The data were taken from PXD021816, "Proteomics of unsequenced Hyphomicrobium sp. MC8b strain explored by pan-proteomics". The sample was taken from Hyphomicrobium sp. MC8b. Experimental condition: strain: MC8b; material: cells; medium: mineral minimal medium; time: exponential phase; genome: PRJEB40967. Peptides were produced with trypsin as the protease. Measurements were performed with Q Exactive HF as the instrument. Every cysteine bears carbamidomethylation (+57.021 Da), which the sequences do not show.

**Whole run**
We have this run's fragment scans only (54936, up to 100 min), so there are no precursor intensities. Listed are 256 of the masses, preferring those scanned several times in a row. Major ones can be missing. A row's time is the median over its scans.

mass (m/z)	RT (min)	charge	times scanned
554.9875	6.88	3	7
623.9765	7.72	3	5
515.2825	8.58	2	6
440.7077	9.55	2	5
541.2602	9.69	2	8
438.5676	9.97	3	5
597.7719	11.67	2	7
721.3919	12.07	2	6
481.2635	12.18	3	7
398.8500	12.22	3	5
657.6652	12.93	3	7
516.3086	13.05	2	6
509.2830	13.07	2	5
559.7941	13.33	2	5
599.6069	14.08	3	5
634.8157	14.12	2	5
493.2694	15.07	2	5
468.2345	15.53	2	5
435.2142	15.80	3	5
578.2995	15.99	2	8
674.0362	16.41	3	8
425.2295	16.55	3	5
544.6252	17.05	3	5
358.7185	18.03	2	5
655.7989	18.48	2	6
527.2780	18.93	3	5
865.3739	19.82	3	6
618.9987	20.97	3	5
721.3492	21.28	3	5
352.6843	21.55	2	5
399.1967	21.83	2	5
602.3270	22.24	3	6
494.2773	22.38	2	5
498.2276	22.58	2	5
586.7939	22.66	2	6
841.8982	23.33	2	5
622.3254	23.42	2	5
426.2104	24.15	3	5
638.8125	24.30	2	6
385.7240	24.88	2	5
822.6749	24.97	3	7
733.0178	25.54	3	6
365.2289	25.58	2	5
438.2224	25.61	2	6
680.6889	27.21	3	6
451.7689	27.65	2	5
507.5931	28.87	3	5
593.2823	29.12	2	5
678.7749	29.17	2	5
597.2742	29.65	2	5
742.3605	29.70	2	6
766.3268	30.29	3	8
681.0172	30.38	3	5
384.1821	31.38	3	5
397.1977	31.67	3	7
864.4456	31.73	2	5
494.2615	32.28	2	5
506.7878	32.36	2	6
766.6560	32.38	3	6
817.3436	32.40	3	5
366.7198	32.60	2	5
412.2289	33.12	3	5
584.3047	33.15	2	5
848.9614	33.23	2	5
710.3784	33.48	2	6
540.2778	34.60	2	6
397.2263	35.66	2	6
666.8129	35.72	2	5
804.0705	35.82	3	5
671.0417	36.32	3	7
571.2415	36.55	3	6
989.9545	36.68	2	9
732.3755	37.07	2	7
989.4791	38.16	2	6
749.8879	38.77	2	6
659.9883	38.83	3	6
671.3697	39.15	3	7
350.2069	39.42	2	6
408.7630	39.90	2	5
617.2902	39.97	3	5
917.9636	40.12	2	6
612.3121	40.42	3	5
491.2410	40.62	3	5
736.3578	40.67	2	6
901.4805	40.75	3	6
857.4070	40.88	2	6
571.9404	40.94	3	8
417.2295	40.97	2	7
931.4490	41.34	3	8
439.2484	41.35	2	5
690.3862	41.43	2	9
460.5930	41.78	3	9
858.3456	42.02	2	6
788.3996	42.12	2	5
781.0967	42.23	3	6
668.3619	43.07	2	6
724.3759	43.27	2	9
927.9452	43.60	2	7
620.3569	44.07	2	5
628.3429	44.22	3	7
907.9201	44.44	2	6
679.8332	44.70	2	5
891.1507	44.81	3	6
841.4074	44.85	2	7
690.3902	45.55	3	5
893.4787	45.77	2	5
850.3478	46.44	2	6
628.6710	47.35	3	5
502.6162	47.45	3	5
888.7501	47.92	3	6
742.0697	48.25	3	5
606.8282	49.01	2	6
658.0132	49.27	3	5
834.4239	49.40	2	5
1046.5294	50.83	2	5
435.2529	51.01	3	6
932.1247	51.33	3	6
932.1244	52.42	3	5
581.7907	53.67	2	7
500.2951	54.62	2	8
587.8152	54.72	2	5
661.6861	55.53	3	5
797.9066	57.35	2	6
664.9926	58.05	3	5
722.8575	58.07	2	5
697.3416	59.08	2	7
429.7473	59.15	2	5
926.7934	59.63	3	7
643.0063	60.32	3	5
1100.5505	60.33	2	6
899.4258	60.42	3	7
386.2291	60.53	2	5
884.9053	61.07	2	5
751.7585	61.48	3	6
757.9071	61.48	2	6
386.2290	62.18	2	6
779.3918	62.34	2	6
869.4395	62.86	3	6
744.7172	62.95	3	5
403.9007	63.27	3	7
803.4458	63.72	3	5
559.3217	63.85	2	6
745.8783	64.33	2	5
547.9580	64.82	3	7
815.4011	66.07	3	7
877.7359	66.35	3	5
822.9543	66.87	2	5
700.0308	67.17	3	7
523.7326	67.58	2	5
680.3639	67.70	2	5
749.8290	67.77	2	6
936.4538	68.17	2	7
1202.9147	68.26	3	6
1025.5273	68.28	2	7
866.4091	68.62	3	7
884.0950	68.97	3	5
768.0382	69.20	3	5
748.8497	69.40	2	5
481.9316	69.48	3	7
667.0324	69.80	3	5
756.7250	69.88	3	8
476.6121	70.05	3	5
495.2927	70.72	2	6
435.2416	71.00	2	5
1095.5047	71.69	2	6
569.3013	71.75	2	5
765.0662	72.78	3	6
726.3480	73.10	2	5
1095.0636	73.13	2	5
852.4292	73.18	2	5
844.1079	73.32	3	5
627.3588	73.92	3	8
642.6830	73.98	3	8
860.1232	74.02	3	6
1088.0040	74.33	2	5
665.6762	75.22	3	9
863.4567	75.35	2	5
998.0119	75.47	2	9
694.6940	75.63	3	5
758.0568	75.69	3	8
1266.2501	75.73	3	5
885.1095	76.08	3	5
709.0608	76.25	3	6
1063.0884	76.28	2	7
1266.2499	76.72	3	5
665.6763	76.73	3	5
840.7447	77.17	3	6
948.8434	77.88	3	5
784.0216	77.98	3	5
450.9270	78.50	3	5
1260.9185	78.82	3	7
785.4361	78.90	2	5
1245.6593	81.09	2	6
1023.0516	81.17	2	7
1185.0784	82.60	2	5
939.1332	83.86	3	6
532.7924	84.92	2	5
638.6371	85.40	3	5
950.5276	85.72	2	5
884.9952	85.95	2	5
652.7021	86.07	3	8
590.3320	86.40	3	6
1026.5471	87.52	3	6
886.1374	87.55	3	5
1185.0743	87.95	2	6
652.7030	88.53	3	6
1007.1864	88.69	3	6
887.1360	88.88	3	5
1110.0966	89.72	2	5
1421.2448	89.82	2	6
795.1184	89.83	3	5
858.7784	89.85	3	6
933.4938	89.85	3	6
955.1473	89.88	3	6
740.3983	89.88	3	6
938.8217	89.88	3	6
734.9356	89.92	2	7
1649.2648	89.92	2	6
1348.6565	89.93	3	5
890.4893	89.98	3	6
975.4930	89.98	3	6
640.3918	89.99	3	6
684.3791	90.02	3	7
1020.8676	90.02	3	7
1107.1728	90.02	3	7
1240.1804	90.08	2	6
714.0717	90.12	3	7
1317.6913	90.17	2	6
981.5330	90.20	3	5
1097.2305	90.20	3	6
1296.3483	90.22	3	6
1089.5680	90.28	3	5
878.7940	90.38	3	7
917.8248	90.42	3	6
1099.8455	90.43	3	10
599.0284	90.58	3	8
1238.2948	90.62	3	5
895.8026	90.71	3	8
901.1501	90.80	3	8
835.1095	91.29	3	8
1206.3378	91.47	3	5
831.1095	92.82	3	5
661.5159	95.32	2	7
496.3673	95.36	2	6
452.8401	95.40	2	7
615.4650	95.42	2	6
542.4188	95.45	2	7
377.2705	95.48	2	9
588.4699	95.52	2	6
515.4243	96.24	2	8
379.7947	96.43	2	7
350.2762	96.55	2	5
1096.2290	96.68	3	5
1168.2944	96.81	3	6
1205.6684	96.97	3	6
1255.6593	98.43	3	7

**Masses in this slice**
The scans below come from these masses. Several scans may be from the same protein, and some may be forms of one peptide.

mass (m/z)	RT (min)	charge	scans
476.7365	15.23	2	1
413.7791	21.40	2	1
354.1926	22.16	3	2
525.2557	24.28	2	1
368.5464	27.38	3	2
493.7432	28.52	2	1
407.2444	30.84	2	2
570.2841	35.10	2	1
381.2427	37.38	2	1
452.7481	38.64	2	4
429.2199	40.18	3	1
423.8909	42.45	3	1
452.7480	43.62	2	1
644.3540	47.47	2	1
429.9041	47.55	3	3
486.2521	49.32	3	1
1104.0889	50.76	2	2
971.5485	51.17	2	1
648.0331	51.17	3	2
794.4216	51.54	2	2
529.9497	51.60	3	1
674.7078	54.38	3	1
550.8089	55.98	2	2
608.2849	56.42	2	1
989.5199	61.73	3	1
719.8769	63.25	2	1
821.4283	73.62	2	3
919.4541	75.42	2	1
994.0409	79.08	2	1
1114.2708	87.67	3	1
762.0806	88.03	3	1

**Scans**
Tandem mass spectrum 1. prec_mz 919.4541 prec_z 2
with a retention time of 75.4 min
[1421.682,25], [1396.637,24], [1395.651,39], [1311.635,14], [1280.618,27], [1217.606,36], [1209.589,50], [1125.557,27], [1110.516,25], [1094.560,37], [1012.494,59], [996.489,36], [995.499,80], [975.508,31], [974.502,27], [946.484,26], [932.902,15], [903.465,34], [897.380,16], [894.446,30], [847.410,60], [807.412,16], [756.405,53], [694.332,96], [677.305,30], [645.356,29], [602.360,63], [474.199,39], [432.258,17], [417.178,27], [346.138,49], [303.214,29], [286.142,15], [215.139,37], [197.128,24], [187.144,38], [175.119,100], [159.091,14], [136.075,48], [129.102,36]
Ion assignments: 175.119 y(1) +R | 694.332 y(5) | 807.412 y(6) +L | 894.446 y(7) +S | 995.499 y(8) +T | 1094.560 y(9) +V | 1209.589 y(10) +N(deam) | 1395.651 y(12) +GE | 215.139 b(2) +IT | 677.305 y(5)-NH3 | 197.128 b(2)-H2O | 187.144 a(2) | 136.075 Y immonium
Rank 1: ITLDGEN(deam)VTSLPMYQR, probability 50%; alternatively ITIDGEN(deam)VTSLPMYQR, probability 50%
Leucine and isoleucine cannot be told apart here.

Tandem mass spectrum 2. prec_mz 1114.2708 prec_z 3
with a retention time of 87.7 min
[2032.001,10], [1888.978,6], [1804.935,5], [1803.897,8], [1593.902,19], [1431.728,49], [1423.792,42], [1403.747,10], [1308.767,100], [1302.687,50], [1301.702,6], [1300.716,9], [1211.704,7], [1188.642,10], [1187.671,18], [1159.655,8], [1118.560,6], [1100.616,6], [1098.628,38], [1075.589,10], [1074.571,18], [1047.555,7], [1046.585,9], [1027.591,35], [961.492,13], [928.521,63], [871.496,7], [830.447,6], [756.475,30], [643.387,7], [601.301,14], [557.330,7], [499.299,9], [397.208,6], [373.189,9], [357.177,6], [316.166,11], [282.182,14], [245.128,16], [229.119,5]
Ion assignments: 643.387 y(5) | 756.475 y(6) +I | 871.496 y(7) +D | 928.521 y(8) +G | 1027.591 y(9) +V | 1098.628 y(10) +A | 1211.704 y(11) +I | 1308.767 y(12) +P | 1423.792 y(13) +D | 1593.902 y(15) +GI | 499.299 b(5) | 830.447 b(8) +PSF | 961.492 b(9) +M | 1074.571 b(10) +L | 1187.671 b(11) +L | 1302.687 b(12) +D | 1431.728 b(13) +E | 1803.897 b(17) | 2032.001 b(19) +ID | 1046.585 a(10) | 229.119 LD internal | 245.128 PF internal | 282.182 PIA internal | 316.166 PFA internal | 357.177 DIQ internal | 373.189 PFAG internal | 397.208 DPIA internal | 601.301 PFAGID internal
Rank 1: ALASRPSFMLLDEPFAGIDPIAVGDIQQLVR at M+1, probability 99%

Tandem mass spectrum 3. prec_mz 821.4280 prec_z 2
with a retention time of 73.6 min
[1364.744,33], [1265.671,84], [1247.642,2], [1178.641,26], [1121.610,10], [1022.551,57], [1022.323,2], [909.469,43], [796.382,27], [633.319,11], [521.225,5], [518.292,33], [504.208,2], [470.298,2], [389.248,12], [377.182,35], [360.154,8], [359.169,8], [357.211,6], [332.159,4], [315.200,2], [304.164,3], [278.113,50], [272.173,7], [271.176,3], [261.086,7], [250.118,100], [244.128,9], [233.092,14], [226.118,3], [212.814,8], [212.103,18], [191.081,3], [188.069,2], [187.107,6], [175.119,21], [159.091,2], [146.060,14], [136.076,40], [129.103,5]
Ion assignments: 175.119 y(1) +R | 389.248 y(3) +TI | 518.292 y(4) +E | 633.319 y(5) +D | 796.382 y(6) +Y | 909.469 y(7) +L | 1022.551 y(8) +I | 1121.610 y(9) +V | 1178.641 y(10) +G | 1265.671 y(11) +S | 1364.744 y(12) +V | 278.113 b(2) +NY | 377.182 b(3) +V | 271.176 y(2)-NH3 | 261.086 b(2)-NH3 | 359.169 b(3)-H2O | 360.154 b(3)-NH3 | 504.208 b(5)-NH3 | 250.118 a(2) | 187.107 VS internal | 226.118 VSG-H2O internal | 244.128 VSG internal | 357.211 SGVI internal | 521.225 LYDE internal | 136.076 Y immonium
Rank 1: NYVSGVILYDETIR, probability 99%

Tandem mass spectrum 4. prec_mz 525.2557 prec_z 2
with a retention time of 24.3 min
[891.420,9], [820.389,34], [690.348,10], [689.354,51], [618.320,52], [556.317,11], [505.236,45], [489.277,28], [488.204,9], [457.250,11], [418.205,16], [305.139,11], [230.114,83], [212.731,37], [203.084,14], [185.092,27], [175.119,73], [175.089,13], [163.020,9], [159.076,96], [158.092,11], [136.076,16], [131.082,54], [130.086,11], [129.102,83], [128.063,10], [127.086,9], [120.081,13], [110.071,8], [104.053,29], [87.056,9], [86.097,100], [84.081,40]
Ion assignments: 175.119 y(1) +R | 418.205 y(4) +GGE | 505.236 y(5) +S | 618.320 y(6) +L | 689.354 y(7) +A | 820.389 y(8) +M | 159.076 b(2) +SA | 230.114 b(3) +A | 158.092 y(1)-NH3 | 488.204 y(5)-NH3 | 131.082 a(2) | 175.089 AM-CO internal | 203.084 AM internal | 86.097 L/I immonium | 104.053 M immonium
Rank 1: SAAMALSGGER, probability 99%

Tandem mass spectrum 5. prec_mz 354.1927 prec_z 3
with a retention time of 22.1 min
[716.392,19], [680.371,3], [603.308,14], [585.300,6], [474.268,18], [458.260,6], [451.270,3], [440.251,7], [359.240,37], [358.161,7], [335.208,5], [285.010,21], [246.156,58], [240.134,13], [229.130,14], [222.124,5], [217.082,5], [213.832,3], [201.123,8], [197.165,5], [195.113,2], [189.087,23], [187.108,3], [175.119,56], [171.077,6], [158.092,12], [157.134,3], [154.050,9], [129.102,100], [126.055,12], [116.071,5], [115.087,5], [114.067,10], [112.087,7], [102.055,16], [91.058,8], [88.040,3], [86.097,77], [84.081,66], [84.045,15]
Ion assignments: 175.119 y(1) +R | 246.156 y(2) +A | 359.240 y(3) +I | 474.268 y(4) +D | 603.308 y(5) +E | 716.392 y(6) +L | 217.082 b(2) +SE | 458.260 b(4) +KL | 158.092 y(1)-NH3 | 229.130 y(2)-NH3 | 585.300 y(5)-H2O | 440.251 b(4)-H2O | 189.087 a(2) | 358.161 LED internal | 84.045 E-H2O immonium | 84.081 K-NH3 immonium | 86.097 L/I immonium | 88.040 D immonium | 102.055 E immonium | 112.087 R-NH3 immonium
Rank 1: SEKLEDIAR, probability 99%

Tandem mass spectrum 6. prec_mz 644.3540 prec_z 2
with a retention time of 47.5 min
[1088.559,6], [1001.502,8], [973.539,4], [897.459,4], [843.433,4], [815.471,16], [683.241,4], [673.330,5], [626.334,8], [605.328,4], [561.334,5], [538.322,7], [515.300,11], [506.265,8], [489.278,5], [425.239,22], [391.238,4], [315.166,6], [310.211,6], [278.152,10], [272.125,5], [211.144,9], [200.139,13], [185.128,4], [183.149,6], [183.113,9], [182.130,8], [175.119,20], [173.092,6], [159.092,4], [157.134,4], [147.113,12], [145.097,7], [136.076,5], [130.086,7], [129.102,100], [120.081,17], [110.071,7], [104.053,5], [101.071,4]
Ion assignments: 147.113 y(1) +K | 278.152 y(2) +M | 391.238 y(3) +I | 506.265 y(4) +D | 605.328 y(5) +V | 815.471 y(7) +PL | 973.539 y(9) +GT | 1088.559 y(10) +D | 200.139 b(2) +AK | 315.166 b(3) +D | 897.459 b(9) | 129.102 y(1)-H2O | 130.086 y(1)-NH3 | 182.130 b(2)-H2O | 183.113 b(2)-NH3 | 310.211 PLV internal | 425.239 PLVD internal | 538.322 PLVDI internal | 104.053 M immonium
Rank 1: AKDGTPLVDIMK, probability 99%

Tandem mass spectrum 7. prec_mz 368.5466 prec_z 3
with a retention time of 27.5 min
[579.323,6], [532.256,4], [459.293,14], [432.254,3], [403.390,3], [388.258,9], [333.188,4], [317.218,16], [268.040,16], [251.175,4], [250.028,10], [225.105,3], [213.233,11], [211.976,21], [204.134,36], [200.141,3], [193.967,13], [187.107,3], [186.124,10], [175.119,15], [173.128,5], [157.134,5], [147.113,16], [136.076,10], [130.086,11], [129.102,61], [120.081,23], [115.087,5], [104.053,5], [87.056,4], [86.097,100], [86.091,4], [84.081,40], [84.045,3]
Ion assignments: 147.113 y(1) +K | 204.134 y(2) +G | 317.218 y(3) +L | 388.258 y(4) +A | 459.293 y(5) +A | 200.141 b(2) +AK | 532.256 b(5) +MNS | 129.102 y(1)-H2O | 130.086 y(1)-NH3 | 186.124 y(2)-H2O | 187.107 y(2)-NH3 | 84.081 K-NH3 immonium | 86.097 L/I immonium | 87.056 N immonium | 104.053 M immonium
Rank 1: AKMNSLAALGK, probability 99%

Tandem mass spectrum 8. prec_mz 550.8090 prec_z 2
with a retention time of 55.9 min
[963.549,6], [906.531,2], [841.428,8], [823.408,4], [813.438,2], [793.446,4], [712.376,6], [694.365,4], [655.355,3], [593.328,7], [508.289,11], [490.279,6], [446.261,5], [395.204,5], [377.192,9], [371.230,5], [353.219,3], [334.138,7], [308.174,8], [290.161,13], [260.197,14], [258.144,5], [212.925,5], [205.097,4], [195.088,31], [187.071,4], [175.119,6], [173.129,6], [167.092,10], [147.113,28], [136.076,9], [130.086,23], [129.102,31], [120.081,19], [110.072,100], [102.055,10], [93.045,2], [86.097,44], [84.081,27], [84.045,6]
Ion assignments: nothing assigned
Rank 1: unidentified

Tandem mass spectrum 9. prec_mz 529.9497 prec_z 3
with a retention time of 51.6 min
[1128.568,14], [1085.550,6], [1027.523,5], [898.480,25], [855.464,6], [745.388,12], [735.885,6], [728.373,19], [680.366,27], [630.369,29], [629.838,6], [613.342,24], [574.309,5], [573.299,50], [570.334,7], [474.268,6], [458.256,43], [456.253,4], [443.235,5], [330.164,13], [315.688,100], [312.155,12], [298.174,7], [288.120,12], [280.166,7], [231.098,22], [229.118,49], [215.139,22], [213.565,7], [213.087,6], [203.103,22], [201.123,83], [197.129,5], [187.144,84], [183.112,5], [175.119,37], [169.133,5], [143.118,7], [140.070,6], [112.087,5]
Ion assignments: 175.119 y(1) +R | 630.369 y(5) | 315.688 y(5)++ | 745.388 y(6) +D | 458.256 y(8)++ +GL | 573.299 y(10)++ +TE | 629.838 y(11)++ +I | 680.366 y(12)++ +T | 229.118 b(2) +VE | 330.164 b(3) +T | 1128.568 b(11) | 443.235 y(3)-NH3 | 613.342 y(5)-NH3 | 728.373 y(6)-NH3 | 898.480 y(8)-NH3 | 1027.523 y(9)-NH3 | 735.885 y(13)-H2O++ | 312.155 b(3)-H2O | 201.123 a(2) | 187.144 TI-CO internal | 197.129 TI-H2O internal | 203.103 ET-CO internal | 213.087 ET-H2O internal | 215.139 TI internal | 231.098 ET internal | 288.120 TEG internal | 456.253 GLRE internal | 112.087 R-NH3 immonium
Rank 1: VETITEGLDGLRER, probability 99%

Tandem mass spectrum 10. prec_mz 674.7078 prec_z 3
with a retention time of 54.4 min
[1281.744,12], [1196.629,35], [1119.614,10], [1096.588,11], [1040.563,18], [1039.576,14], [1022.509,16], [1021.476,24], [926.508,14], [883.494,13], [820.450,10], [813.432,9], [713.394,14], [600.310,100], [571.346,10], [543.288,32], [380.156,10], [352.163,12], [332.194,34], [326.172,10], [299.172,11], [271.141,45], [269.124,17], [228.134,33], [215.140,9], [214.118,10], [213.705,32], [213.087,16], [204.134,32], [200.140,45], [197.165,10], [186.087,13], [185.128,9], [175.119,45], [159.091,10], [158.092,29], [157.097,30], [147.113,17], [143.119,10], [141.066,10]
Ion assignments: 147.113 y(1) +K | 204.134 y(2) +G | 332.194 y(4) +GA | 543.288 y(6) +PN | 600.310 y(7) +G | 713.394 y(8) +L | 883.494 y(10) +GL | 157.097 b(2) +GV | 271.141 b(3) +N | 1196.629 b(13) | 185.128 LA internal | 186.087 GAG internal | 200.140 NL-CO internal | 214.118 VN internal | 228.134 NL internal | 269.124 GPN internal | 299.172 NLA internal
Rank 1: GVNLAVGRGESVGLLGPNGAGK, probability 99%

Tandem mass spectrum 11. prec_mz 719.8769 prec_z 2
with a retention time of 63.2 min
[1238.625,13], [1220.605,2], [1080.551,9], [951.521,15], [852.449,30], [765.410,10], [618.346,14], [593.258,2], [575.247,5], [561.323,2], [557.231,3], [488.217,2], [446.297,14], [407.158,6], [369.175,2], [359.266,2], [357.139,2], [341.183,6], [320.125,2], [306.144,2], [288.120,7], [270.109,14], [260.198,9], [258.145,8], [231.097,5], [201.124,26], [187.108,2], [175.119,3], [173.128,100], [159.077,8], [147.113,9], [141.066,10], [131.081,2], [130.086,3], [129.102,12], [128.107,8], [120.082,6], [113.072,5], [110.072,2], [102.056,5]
Ion assignments: 147.113 y(1) +K | 260.198 y(2) +L | 359.266 y(3) +V | 446.297 y(4) +S | 561.323 y(5) +D | 618.346 y(6) +G | 765.410 y(7) +F | 852.449 y(8) +S | 951.521 y(9) +V | 1080.551 y(10) +E | 1238.625 y(12) +GT | 201.124 b(2) +SI | 258.145 b(3) +G | 129.102 y(1)-H2O | 130.086 y(1)-NH3 | 1220.605 y(12)-H2O | 341.183 b(4)-H2O | 173.128 a(2) | 131.081 GT-CO internal | 141.066 GT-H2O internal | 159.077 GT internal | 187.108 VS internal | 231.097 TE internal | 270.109 GTE-H2O internal | 288.120 GTE internal | 320.125 FGD internal | 407.158 SFGD internal | 102.056 E immonium | 120.082 F immonium
Rank 1: SIGTEVSFGDSVLK, probability 99%

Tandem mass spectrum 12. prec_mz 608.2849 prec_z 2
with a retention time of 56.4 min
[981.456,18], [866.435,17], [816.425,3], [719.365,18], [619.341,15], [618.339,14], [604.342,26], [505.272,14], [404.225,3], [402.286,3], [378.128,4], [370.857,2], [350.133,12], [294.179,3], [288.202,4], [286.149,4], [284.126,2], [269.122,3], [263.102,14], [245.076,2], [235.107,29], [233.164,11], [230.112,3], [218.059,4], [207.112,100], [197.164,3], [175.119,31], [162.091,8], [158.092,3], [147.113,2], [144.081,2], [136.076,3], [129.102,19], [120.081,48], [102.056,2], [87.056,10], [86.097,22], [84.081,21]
Ion assignments: 175.119 y(1) +R | 404.225 y(3) +TQ | 505.272 y(4) +T | 604.342 y(5) +V | 719.365 y(6) +D | 866.435 y(7) +F | 981.456 y(8) +D | 235.107 b(2) +SF | 350.133 b(3) +D | 158.092 y(1)-NH3 | 286.149 y(2)-NH3 | 207.112 a(2) | 230.112 TQ internal | 263.102 FD internal | 378.128 DFD internal | 120.081 F immonium
Rank 1: SFDFDVTTQR, probability 99%

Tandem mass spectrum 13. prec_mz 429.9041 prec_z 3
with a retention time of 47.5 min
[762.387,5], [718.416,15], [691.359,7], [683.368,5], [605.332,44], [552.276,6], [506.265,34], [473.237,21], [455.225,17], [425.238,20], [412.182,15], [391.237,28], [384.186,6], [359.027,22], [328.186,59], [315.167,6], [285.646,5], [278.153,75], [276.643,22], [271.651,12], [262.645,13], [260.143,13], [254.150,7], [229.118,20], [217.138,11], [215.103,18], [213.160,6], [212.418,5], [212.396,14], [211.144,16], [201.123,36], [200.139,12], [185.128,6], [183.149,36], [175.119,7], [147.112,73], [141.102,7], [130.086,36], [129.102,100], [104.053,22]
Same neutral mass as scan 6, in a different charge state and at about the same time. The peaks in common include that scan's b(2), b(3), y(1), y(2), y(3), y(4) and y(5).
Ion assignments: 147.112 y(1) +K | 278.153 y(2) +M | 391.237 y(3) +I | 506.265 y(4) +D | 605.332 y(5) +V | 718.416 y(6) +L | 200.139 b(2) +AK | 315.167 b(3) +D | 473.237 b(5) +GT | 285.646 b(6)++ +P | 683.368 b(7) +L | 129.102 y(1)-H2O | 130.086 y(1)-NH3 | 260.143 y(2)-H2O | 455.225 b(5)-H2O | 552.276 b(6)-H2O | 276.643 b(6)-H2O++ | 183.149 PL-CO internal | 201.123 DI-CO internal | 211.144 PL internal | 213.160 LV internal | 215.103 VD internal | 229.118 DI internal | 328.186 LVD internal | 425.238 PLVD internal | 104.053 M immonium
Rank 1: AKDGTPLVDIMK, probability 99%

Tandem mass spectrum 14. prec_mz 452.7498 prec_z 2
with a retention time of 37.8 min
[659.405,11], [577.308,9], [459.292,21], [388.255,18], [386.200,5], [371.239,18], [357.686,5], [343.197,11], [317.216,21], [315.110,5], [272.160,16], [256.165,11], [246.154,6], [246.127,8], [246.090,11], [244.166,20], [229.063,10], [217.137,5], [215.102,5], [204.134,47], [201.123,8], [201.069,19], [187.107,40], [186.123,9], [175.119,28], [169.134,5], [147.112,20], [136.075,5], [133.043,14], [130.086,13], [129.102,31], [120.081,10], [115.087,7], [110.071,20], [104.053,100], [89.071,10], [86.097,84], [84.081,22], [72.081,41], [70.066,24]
Against scan 7, this peptide measures about 199.13 Da lighter. Recurring here: scan 7's y(1), y(2), y(3), y(4) and y(5).
Ion assignments: 147.112 y(1) +K | 204.134 y(2) +G | 317.216 y(3) +L | 388.255 y(4) +A | 459.292 y(5) +A | 659.405 y(7) +SL | 246.090 b(2) +MN | 129.102 y(1)-H2O | 130.086 y(1)-NH3 | 186.123 y(2)-H2O | 187.107 y(2)-NH3 | 229.063 b(2)-NH3 | 315.110 b(3)-H2O | 201.123 SL internal | 256.165 LAA internal | 272.160 SLA internal | 343.197 SLAA internal | 386.200 NSLA internal | 84.081 K-NH3 immonium | 86.097 L/I immonium | 104.053 M immonium
Rank 1: MNSLAALGK, probability 99%

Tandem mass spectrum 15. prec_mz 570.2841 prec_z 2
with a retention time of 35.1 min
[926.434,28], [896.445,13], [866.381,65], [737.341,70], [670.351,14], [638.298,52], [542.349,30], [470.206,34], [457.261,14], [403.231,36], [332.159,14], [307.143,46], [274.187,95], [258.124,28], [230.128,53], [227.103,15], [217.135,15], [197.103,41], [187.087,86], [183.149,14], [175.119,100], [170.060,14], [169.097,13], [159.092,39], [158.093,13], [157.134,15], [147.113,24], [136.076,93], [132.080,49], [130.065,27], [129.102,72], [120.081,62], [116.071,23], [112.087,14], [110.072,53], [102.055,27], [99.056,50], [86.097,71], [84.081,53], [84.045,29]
Ion assignments: 175.119 y(1) +R | 274.187 y(2) +V | 403.231 y(3) +E | 926.434 y(7) | 737.341 b(6) | 866.381 b(7) +E | 158.093 y(1)-NH3 | 197.103 b(2)-NH3 | 84.045 E-H2O immonium | 102.055 E immonium | 112.087 R-NH3 immonium | 120.081 F immonium
Rank 1: GRFNFDEVR, probability 80%

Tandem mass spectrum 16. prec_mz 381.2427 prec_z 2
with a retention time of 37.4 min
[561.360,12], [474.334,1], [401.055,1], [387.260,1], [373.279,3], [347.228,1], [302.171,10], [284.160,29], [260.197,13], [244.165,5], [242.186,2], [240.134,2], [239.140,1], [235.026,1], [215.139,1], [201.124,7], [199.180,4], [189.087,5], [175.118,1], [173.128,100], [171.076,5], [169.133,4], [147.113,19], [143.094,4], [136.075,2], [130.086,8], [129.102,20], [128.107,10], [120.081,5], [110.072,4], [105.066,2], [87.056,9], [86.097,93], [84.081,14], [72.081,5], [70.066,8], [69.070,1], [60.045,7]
Ion assignments: 147.113 y(1) +K | 260.197 y(2) +I | 373.279 y(3) +L | 474.334 y(4) +T | 561.360 y(5) +S | 201.124 b(2) +SI | 129.102 y(1)-H2O | 130.086 y(1)-NH3 | 242.186 y(2)-H2O | 60.045 a(1) | 173.128 a(2) | 171.076 ST-H2O internal | 189.087 ST internal | 215.139 TL internal | 284.160 IST-H2O internal | 302.171 IST internal | 84.081 K-NH3 immonium | 86.097 L/I immonium
Rank 1: SISTLIK, probability 98%

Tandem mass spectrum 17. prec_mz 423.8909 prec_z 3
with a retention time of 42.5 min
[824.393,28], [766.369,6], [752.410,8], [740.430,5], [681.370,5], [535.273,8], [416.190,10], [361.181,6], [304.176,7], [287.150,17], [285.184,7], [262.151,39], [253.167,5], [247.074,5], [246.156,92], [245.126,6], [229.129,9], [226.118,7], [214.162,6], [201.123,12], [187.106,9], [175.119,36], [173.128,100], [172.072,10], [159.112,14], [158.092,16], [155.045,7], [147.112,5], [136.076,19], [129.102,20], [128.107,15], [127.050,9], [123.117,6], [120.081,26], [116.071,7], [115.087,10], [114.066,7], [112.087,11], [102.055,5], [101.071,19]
Ion assignments: 175.119 y(1) +R | 246.156 y(2) +A | 361.181 y(3) +D | 766.369 y(6) +ELY | 535.273 y(8)++ +FR | 201.123 b(2) +TV | 158.092 y(1)-NH3 | 229.129 y(2)-NH3 | 173.128 a(2) | 304.176 FR internal | 102.055 E immonium | 112.087 R-NH3 immonium | 120.081 F immonium | 136.076 Y immonium
Rank 1: TVFRELYDAR, probability 99%

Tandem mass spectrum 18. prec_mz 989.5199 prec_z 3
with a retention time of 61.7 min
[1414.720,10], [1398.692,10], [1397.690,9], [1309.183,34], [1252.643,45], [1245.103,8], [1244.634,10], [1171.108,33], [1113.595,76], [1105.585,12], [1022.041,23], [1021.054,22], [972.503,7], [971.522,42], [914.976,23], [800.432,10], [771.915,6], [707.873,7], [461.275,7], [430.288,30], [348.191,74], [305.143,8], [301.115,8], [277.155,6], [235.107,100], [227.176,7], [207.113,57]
Ion assignments: 430.288 y(3) +VRR | 1414.720 y(12) | 707.873 y(12)++ | 771.915 y(13)++ +K | 800.432 y(14)++ +G | 914.976 y(16)++ +TQ | 971.522 y(17)++ +L | 1021.054 y(18)++ +V | 1113.595 y(20)++ +GQ | 1171.108 y(21)++ +D | 1252.643 y(22)++ +Y | 1309.183 y(23)++ +I | 235.107 b(2) +AY | 348.191 b(3) +I | 461.275 b(4) +I | 1397.690 y(12)-NH3 | 207.113 a(2) | 227.176 II internal | 277.155 YI internal | 301.115 DGQ internal | 1398.692 y(12)-NH3 iso1
Rank 1: AYIIYDGQVLTQGKPSEIISNEDVRR at M+2, probability 90%

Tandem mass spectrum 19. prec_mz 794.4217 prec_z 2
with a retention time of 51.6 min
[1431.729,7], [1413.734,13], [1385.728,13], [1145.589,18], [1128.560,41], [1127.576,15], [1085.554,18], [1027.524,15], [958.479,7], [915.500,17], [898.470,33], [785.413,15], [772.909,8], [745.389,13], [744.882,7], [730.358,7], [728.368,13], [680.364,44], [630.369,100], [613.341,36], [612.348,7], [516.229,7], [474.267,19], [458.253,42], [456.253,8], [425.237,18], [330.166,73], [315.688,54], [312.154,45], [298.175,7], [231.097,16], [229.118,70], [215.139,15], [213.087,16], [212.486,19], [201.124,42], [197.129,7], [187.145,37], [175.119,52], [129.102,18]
The same neutral mass as scan 9, in a different charge state and at about the same time. Shared peaks include that scan's b(2), b(3), y(1), y(5), y(6), y(8)++ and y(12)++.
Ion assignments: 175.119 y(1) +R | 630.369 y(5) | 745.389 y(6) +D | 915.500 y(8) +GL | 458.253 y(8)++ | 1145.589 y(10) +TE | 680.364 y(12)++ +TI | 744.882 y(13)++ +E | 229.118 b(2) +VE | 330.166 b(3) +T | 730.358 b(7) | 958.479 b(9) +LD | 613.341 y(5)-NH3 | 728.368 y(6)-NH3 | 898.470 y(8)-NH3 | 1027.524 y(9)-NH3 | 1127.576 y(10)-H2O | 312.154 b(3)-H2O | 425.237 b(4)-H2O | 201.124 a(2) | 785.413 precursor-H2O++ | 187.145 TI-CO internal | 197.129 TI-H2O internal | 213.087 ET-H2O internal | 215.139 TI internal | 231.097 ET internal | 456.253 GLRE internal
Rank 1: VETITEGLDGLRER, probability 98%

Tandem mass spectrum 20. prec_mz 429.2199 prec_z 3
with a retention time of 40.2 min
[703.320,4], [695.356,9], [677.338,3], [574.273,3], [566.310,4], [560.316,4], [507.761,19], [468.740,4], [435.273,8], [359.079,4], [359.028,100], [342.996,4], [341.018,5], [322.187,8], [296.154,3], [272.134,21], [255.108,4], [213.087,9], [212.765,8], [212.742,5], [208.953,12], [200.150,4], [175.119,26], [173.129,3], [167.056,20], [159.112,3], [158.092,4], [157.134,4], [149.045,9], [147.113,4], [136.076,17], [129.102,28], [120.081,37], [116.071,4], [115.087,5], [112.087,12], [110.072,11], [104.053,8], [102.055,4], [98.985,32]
Ion assignments: 175.119 y(1) +R | 322.187 y(2) +F | 435.273 y(3) +L | 566.310 y(4) +M | 695.356 y(5) +E | 507.761 y(7)++ +YR | 272.134 b(2) +RD | 296.154 b(4)++ +YR | 158.092 y(1)-NH3 | 677.338 y(5)-H2O | 255.108 b(2)-NH3 | 574.273 b(4)-NH3 | 703.320 b(5)-NH3 | 102.055 E immonium | 104.053 M immonium | 112.087 R-NH3 immonium | 120.081 F immonium | 136.076 Y immonium
Rank 1: RDYREMLFR, probability 99%

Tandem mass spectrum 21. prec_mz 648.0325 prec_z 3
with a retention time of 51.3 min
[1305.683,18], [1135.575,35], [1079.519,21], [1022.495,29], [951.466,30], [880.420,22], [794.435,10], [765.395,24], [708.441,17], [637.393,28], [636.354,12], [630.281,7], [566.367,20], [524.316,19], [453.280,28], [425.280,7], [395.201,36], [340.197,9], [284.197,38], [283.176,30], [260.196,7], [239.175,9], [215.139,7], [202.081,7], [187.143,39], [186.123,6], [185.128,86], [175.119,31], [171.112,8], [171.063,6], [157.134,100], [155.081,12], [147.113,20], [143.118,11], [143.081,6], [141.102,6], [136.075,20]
Ion assignments: 147.113 y(1) +K | 260.196 y(2) +I | 636.354 y(6) | 765.395 y(7) +E | 880.420 y(8) +D | 951.466 y(9) +A | 1022.495 y(10) +A | 1135.575 y(11) +L | 1305.683 y(13) +GI | 794.435 y(16)++ +PGK | 185.128 b(2) +AL | 284.197 b(3) +V | 637.393 b(7) | 157.134 a(2) | 143.081 AA internal | 143.118 VA-CO internal | 155.081 PG internal | 171.112 VA internal | 186.123 GK internal | 187.143 TI-CO internal | 215.139 TI internal | 283.176 PGK internal | 340.197 PGKG internal | 453.280 PGKGI internal | 566.367 PGKGIL internal
Rank 1: ALVAPGKGILAADESTSTIK, probability 99%

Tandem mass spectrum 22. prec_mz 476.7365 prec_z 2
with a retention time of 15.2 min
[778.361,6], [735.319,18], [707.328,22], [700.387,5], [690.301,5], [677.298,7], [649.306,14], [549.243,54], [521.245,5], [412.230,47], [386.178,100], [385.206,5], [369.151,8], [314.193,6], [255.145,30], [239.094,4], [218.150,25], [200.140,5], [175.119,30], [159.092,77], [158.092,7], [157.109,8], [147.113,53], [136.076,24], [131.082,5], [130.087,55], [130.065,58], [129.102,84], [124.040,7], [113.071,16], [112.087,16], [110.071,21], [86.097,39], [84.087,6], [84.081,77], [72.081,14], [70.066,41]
Ion assignments: 147.113 y(1) +K | 218.150 y(2) +A | 386.178 b(3) +RND | 549.243 b(4) +Y | 735.319 b(5) +W | 129.102 y(1)-H2O | 130.087 y(1)-NH3 | 200.140 y(2)-H2O | 369.151 b(3)-NH3 | 521.245 a(4) | 707.328 a(5) | 84.081 K-NH3 immonium | 112.087 R-NH3 immonium | 136.076 Y immonium | 159.092 W immonium
Rank 1: RNDYWAK, probability 85%

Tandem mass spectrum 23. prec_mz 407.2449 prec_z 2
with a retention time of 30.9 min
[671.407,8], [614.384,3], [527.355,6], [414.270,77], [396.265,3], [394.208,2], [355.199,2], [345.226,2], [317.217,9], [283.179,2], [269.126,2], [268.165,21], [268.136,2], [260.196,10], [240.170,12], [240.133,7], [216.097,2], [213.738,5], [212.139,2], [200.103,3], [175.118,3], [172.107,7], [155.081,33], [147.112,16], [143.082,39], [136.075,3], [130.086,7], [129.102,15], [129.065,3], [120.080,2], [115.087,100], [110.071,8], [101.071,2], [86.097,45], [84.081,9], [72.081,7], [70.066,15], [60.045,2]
Ion assignments: 147.112 y(1) +K | 260.196 y(2) +I | 317.217 y(3) +G | 414.270 y(4) +P | 527.355 y(5) +I | 614.384 y(6) +S | 671.407 y(7) +G | 143.082 b(2) +AA | 200.103 b(3) +G | 129.102 y(1)-H2O | 130.086 y(1)-NH3 | 269.126 b(4)-H2O | 115.087 a(2) | 172.107 a(3) | 101.071 AG-CO internal | 129.065 AG internal | 155.081 PG internal | 216.097 AGS internal | 268.165 IPG internal | 355.199 GSIP internal | 60.045 S immonium | 70.066 P immonium | 84.081 K-NH3 immonium | 86.097 L/I immonium
Rank 1: AAGSIPGIK, probability 99%

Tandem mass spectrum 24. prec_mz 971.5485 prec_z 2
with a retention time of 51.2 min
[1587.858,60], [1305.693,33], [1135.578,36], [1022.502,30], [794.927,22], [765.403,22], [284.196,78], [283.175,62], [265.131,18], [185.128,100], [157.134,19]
The same neutral mass as scan 21, at another charge and at about the same time. Recurring here: that scan's b(2), b(3), y(7), y(10), y(11) and y(13).
Ion assignments: 765.403 y(7) | 1022.502 y(10) +AAD | 1135.578 y(11) +L | 1305.693 y(13) +GI | 1587.858 y(16) +PGK | 185.128 b(2) +AL | 284.196 b(3) +V | 157.134 a(2) | 283.175 PGK internal
Rank 1: ALVAPGKGILAADESTSTIK, probability 90%

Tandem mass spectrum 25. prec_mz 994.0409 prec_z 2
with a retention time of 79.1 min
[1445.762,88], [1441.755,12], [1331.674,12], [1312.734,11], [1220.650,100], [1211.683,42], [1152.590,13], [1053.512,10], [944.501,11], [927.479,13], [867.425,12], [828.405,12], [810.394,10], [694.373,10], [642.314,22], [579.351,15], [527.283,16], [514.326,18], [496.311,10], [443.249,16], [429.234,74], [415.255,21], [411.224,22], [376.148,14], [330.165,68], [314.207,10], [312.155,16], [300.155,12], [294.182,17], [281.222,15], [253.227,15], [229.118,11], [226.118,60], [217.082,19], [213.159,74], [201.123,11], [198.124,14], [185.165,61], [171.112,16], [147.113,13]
Ion assignments: 1211.683 y(11) | 1312.734 y(12) +T | 1441.755 y(13) +E | 171.112 b(2) +GL | 300.155 b(3) +E
Rank 1: GLEFVETPGLGWIKGEVR, probability 90%

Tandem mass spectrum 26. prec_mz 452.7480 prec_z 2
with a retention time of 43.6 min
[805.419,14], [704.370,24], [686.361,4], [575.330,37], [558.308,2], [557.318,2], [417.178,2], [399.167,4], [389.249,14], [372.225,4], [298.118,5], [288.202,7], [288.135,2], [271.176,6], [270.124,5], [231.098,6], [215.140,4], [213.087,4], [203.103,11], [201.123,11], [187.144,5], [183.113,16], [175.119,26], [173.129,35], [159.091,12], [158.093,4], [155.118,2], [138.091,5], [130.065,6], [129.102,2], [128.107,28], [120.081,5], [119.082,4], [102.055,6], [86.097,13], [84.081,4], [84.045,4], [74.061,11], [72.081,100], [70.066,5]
Ion assignments: 175.119 y(1) +R | 288.202 y(2) +L | 389.249 y(3) +T | 575.330 y(4) +W | 704.370 y(5) +E | 805.419 y(6) +T | 201.123 b(2) +VT | 158.093 y(1)-NH3 | 271.176 y(2)-NH3 | 372.225 y(3)-NH3 | 557.318 y(4)-H2O | 686.361 y(5)-H2O | 183.113 b(2)-H2O | 173.129 a(2) | 187.144 TL-CO internal | 203.103 TE-CO internal | 213.087 TE-H2O internal | 215.140 TL internal | 231.098 TE internal | 270.124 WT-H2O internal | 288.135 WT internal | 399.167 TEW-H2O internal | 417.178 TEW internal | 72.081 V immonium | 74.061 T immonium | 84.045 E-H2O immonium | 86.097 L/I immonium | 102.055 E immonium | 159.091 W immonium
Rank 1: VTEWTLR, probability 99%

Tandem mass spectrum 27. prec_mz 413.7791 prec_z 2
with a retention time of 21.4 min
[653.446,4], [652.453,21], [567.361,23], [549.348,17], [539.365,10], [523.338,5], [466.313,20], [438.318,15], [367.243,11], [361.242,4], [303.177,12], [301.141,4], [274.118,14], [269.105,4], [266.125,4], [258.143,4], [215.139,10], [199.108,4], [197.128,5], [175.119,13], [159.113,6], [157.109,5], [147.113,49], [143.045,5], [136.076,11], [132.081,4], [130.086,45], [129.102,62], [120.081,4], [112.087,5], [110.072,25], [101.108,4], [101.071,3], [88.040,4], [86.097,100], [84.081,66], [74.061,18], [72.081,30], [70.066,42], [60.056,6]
Ion assignments: 147.113 y(1) +K | 361.242 y(3) +TL | 367.243 b(3) +RPL | 466.313 b(4) +V | 567.361 b(5) +T | 129.102 y(1)-H2O | 130.086 y(1)-NH3 | 549.348 b(5)-H2O | 438.318 a(4) | 539.365 a(5) | 197.128 TL-H2O internal | 215.139 TL internal | 70.066 P immonium | 72.081 V immonium | 74.061 T immonium | 84.081 K-NH3 immonium | 86.097 L/I immonium | 101.108 K immonium | 112.087 R-NH3 immonium
Rank 1: RPLVTLK, probability 85%

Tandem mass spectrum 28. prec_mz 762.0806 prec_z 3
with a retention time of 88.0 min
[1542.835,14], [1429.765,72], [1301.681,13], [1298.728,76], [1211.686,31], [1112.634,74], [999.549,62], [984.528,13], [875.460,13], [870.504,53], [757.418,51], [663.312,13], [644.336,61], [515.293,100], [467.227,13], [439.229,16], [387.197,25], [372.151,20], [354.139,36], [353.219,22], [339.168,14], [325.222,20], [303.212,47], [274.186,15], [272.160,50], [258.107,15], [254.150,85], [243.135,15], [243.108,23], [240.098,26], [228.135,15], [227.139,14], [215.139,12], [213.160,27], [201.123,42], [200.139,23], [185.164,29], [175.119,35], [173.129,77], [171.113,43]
Ion assignments: 303.212 y(2) +RK | 515.293 y(4) +PD | 644.336 y(5) +E | 757.418 y(6) +I | 870.504 y(7) +L | 999.549 y(8) +E | 1112.634 y(9) +L | 1211.686 y(10) +V | 1429.765 y(12) +M(ox)A | 1542.835 y(13) +I | 171.113 b(2) +GL | 272.160 b(3) +T | 254.150 b(3)-H2O | 353.219 b(4)-H2O | 173.129 TV-CO internal | 185.164 VL-CO internal | 200.139 NI-CO internal | 201.123 TV internal | 213.160 VL internal | 215.139 LT internal | 228.135 NI internal | 240.098 EQ-H2O internal | 243.108 QN internal | 243.135 LE internal | 258.107 EQ internal | 354.139 EQN-H2O internal | 372.151 EQN internal
Rank 1: GLTVEQNIM(ox)AVLELIEPDRK, probability 99%

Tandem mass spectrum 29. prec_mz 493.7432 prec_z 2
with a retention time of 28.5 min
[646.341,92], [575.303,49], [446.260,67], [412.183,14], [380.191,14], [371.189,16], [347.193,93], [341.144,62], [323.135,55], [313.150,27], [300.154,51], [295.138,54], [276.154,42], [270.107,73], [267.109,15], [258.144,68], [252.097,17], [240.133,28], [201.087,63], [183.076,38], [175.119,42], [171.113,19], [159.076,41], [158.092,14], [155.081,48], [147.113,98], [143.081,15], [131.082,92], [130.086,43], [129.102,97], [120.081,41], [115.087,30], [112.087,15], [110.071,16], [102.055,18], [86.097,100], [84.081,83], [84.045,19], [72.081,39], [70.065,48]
Ion assignments: 147.113 y(1) +K | 276.154 y(2) +E | 347.193 y(3) +A | 446.260 y(4) +V | 575.303 y(5) +E | 646.341 y(6) +A | 183.076 b(2) +(pyro)-QA | 270.107 b(3) +S | 341.144 b(4) +A | 412.183 b(5) +A | 129.102 y(1)-H2O | 130.086 y(1)-NH3 | 258.144 y(2)-H2O | 252.097 b(3)-H2O | 323.135 b(4)-H2O | 84.045 a(1) | 155.081 a(2) | 313.150 a(4) | 115.087 AA-CO internal | 131.082 AS-CO internal | 143.081 AA internal | 159.076 AS internal | 171.113 VA internal | 201.087 AE internal | 300.154 AEV internal | 371.189 AAEV internal | 72.081 V immonium | 84.081 K-NH3 immonium | 102.055 E immonium
Rank 1: (pyro)-QASAAEVAEK, probability 99%

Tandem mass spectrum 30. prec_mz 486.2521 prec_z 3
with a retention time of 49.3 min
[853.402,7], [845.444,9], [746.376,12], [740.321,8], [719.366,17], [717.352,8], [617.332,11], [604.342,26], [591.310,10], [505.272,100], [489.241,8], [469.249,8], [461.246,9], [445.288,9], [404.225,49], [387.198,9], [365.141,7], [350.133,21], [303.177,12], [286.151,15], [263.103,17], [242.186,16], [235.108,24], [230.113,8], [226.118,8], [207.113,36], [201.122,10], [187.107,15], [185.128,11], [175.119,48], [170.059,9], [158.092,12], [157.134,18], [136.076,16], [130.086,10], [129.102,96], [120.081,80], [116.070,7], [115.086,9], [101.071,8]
Against scan 12, this peptide measures about 241.18 Da heavier. Recurring here: scan 12's y(1), y(3), y(4), y(5) and y(6). Moved by the same mass: that scan's b(3) to 591.310 (b(5) here).
Ion assignments: 175.119 y(1) +R | 303.177 y(2) +Q | 404.225 y(3) +T | 505.272 y(4) +T | 604.342 y(5) +V | 719.366 y(6) +D | 242.186 b(2) +VK(me) | 591.310 b(5) +SFD | 853.402 b(7) +FD | 158.092 y(1)-NH3 | 286.151 y(2)-NH3 | 387.198 y(3)-NH3 | 201.122 VT internal | 207.113 SF-CO internal | 230.113 TQ internal | 235.108 SF internal | 263.103 FD internal | 350.133 SFD internal | 101.071 Q immonium | 120.081 F immonium
Rank 1: VK(me)SFDFDVTTQR, probability 70%; alternatively VKSFD(me)FDVTTQR, probability 15%
The fragments leave the site open.

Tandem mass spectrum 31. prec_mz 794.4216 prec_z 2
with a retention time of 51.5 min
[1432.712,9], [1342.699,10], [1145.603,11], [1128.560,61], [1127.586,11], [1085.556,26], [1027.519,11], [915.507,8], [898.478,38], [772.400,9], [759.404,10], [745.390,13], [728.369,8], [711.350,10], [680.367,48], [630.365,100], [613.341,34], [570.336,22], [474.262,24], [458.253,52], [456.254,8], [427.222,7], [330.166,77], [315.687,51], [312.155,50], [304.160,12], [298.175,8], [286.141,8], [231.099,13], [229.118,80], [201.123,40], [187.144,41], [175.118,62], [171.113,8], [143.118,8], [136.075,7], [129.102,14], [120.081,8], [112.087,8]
Same precursor as scan 19 and at about the same time. Shared peaks include scan 19's b(3), y(1), y(5), y(6), y(8), y(8)++, y(10) and y(12)++.
Ion assignments: 175.118 y(1) +R | 304.160 y(2) +E | 630.365 y(5) +GLR | 745.390 y(6) +D | 915.507 y(8) +GL | 458.253 y(8)++ | 1145.603 y(10) +TE | 680.367 y(12)++ +TI | 229.118 b(2) +VE | 330.166 b(3) +T | 1128.560 b(11) | 613.341 y(5)-NH3 | 728.369 y(6)-NH3 | 898.478 y(8)-NH3 | 1027.519 y(9)-NH3 | 1127.586 y(10)-H2O | 1342.699 y(12)-NH3 | 312.155 b(3)-H2O | 201.123 a(2) | 143.118 GL-CO internal | 171.113 GL internal | 231.099 ET internal | 286.141 GLD internal | 456.254 GLRE internal | 112.087 R-NH3 immonium
Rank 1: VETITEGLDGLRER, probability 99%

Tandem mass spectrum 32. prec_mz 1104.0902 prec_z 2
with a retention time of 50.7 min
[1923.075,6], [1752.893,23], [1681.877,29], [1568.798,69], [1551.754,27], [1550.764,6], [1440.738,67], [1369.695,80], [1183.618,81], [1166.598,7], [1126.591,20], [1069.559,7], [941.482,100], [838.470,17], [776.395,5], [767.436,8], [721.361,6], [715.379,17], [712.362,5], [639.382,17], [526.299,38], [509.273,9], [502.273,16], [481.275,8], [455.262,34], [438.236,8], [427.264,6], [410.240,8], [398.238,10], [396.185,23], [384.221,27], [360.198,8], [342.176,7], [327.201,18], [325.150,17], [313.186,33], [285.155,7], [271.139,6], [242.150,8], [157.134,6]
Ion assignments: 360.198 y(3) +GQR | 502.273 y(5) +AA | 715.379 y(7) +NV | 941.482 y(9) +PE | 1069.559 y(10) +K | 1126.591 y(11) +G | 1183.618 y(12) +G | 1369.695 y(13) +W | 1440.738 y(14) +A | 1568.798 y(15) +Q | 1681.877 y(16) +I | 1752.893 y(17) +A | 313.186 b(3) +ALQ | 384.221 b(4) +A | 455.262 b(5) +A | 526.299 b(6) +A | 639.382 b(7) +I | 767.436 b(8) +Q | 838.470 b(9) +A | 1166.598 y(12)-NH3 | 712.362 y(14)-NH3++ | 1550.764 y(15)-H2O | 1551.754 y(15)-NH3 | 776.395 y(15)-NH3++ | 438.236 b(5)-NH3 | 509.273 b(6)-NH3 | 157.134 a(2) | 427.264 a(5) | 242.150 LQ internal | 271.139 QAA internal | 285.155 NVA internal | 327.201 AAAI internal | 342.176 QAAA internal
Rank 1: ALQAAAIQAWGGKPENVAAGQR, probability 99%

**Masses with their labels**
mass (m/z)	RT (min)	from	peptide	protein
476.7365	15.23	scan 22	RNDYWAK	Family 5 extracellular solute-binding protein (N0BFD2)
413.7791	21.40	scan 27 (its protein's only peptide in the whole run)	RPLVTLK	Riboflavin biosynthesis protein RibD (A0A1I7NF69) (rests on one peptide)
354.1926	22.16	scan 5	SEKLEDIAR	a variant or close relative of Probable fructose-bisphosphate aldolase class 1 (A0A1I7MZJ4)
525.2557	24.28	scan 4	SAAMALSGGER	Lipopolysaccharide export system ATP-binding protein LptB (A0A1I7MUF7)
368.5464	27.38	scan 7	AKMNSLAALGK	Probable fructose-bisphosphate aldolase class 1 (A0A1I7MZJ4)
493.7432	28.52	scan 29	(pyro)-QASAAEVAEK	a variant or close relative of Probable fructose-bisphosphate aldolase class 1 (A0A1I7MZJ4)
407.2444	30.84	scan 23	AAGSIPGIK	Probable fructose-bisphosphate aldolase class 1 (A0A1I7MZJ4)
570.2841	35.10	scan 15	GRFNFDEVR (uncertain)	Family 5 extracellular solute-binding protein (N0BFD2), if the peptide is right
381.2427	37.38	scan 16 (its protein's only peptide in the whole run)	SISTLIK	Patatin-like phospholipase (A0A1I7MY31) (rests on one peptide)
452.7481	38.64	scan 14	MNSLAALGK	Probable fructose-bisphosphate aldolase class 1 (A0A1I7MZJ4)
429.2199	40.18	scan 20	RDYREMLFR	Probable fructose-bisphosphate aldolase class 1 (A0A1I7MZJ4)
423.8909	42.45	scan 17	TVFRELYDAR	Probable fructose-bisphosphate aldolase class 1 (A0A1I7MZJ4)
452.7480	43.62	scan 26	VTEWTLR	Probable fructose-bisphosphate aldolase class 1 (A0A1I7MZJ4)
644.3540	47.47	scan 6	AKDGTPLVDIMK	Probable fructose-bisphosphate aldolase class 1 (A0A1I7MZJ4)
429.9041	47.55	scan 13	AKDGTPLVDIMK	Probable fructose-bisphosphate aldolase class 1 (A0A1I7MZJ4)
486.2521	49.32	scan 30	VK(me)SFDFDVTTQR (site uncertain)	Family 5 extracellular solute-binding protein (N0BFD2)
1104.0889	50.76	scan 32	ALQAAAIQAWGGKPENVAAGQR	Probable fructose-bisphosphate aldolase class 1 (A0A1I7MZJ4)
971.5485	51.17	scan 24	ALVAPGKGILAADESTSTIK	Probable fructose-bisphosphate aldolase class 1 (A0A1I7MZJ4)
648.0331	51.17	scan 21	ALVAPGKGILAADESTSTIK	Probable fructose-bisphosphate aldolase class 1 (A0A1I7MZJ4)
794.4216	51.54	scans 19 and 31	VETITEGLDGLRER	a variant or close relative of Probable fructose-bisphosphate aldolase class 1 (A0A1I7MZJ4)
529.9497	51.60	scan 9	VETITEGLDGLRER	a variant or close relative of Probable fructose-bisphosphate aldolase class 1 (A0A1I7MZJ4)
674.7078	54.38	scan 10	GVNLAVGRGESVGLLGPNGAGK	Lipopolysaccharide export system ATP-binding protein LptB (A0A1I7MUF7)
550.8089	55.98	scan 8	unknown	-
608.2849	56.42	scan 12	SFDFDVTTQR	Family 5 extracellular solute-binding protein (N0BFD2)
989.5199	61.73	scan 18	AYIIYDGQVLTQGKPSEIISNEDVRR at M+2	Lipopolysaccharide export system ATP-binding protein LptB (A0A1I7MUF7)
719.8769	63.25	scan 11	SIGTEVSFGDSVLK	-
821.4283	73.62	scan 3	NYVSGVILYDETIR	Probable fructose-bisphosphate aldolase class 1 (A0A1I7MZJ4)
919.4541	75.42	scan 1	ITLDGEN(deam)VTSLPMYQR (I or L uncertain)	a variant or close relative of Lipopolysaccharide export system ATP-binding protein LptB (A0A1I7MUF7)
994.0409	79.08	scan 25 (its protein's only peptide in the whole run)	GLEFVETPGLGWIKGEVR	hisH (rests on one peptide)
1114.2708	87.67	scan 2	ALASRPSFMLLDEPFAGIDPIAVGDIQQLVR at M+1	Lipopolysaccharide export system ATP-binding protein LptB (A0A1I7MUF7)
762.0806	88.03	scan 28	GLTVEQNIM(ox)AVLELIEPDRK	Lipopolysaccharide export system ATP-binding protein LptB (A0A1I7MUF7) (or a close relative)

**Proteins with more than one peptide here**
- Scans 1, 2, 4, 10, 18 and 28: 6 peptides of Lipopolysaccharide export system ATP-binding protein LptB (SAMN04488557_0276, A0A1I7MUF7, Hyphomicrobium facile) or of its close relatives.
- Scans 3, 5, 6, 7, 9, 13, 14, 17, 19, 20, 21, 23, 24, 26, 29, 31 and 32: 13 peptides of Probable fructose-bisphosphate aldolase class 1 (SAMN04488557_0846, A0A1I7MZJ4, Hyphomicrobium facile) or of its close relatives.
- Scans 12, 22 and 30: 3 peptides of Family 5 extracellular solute-binding protein (HYPDE_37423, N0BFD2, Hyphomicrobium denitrificans). These scans cover residues 238-244 and 483-494 of its 623 residues. Scan 15 may belong here too.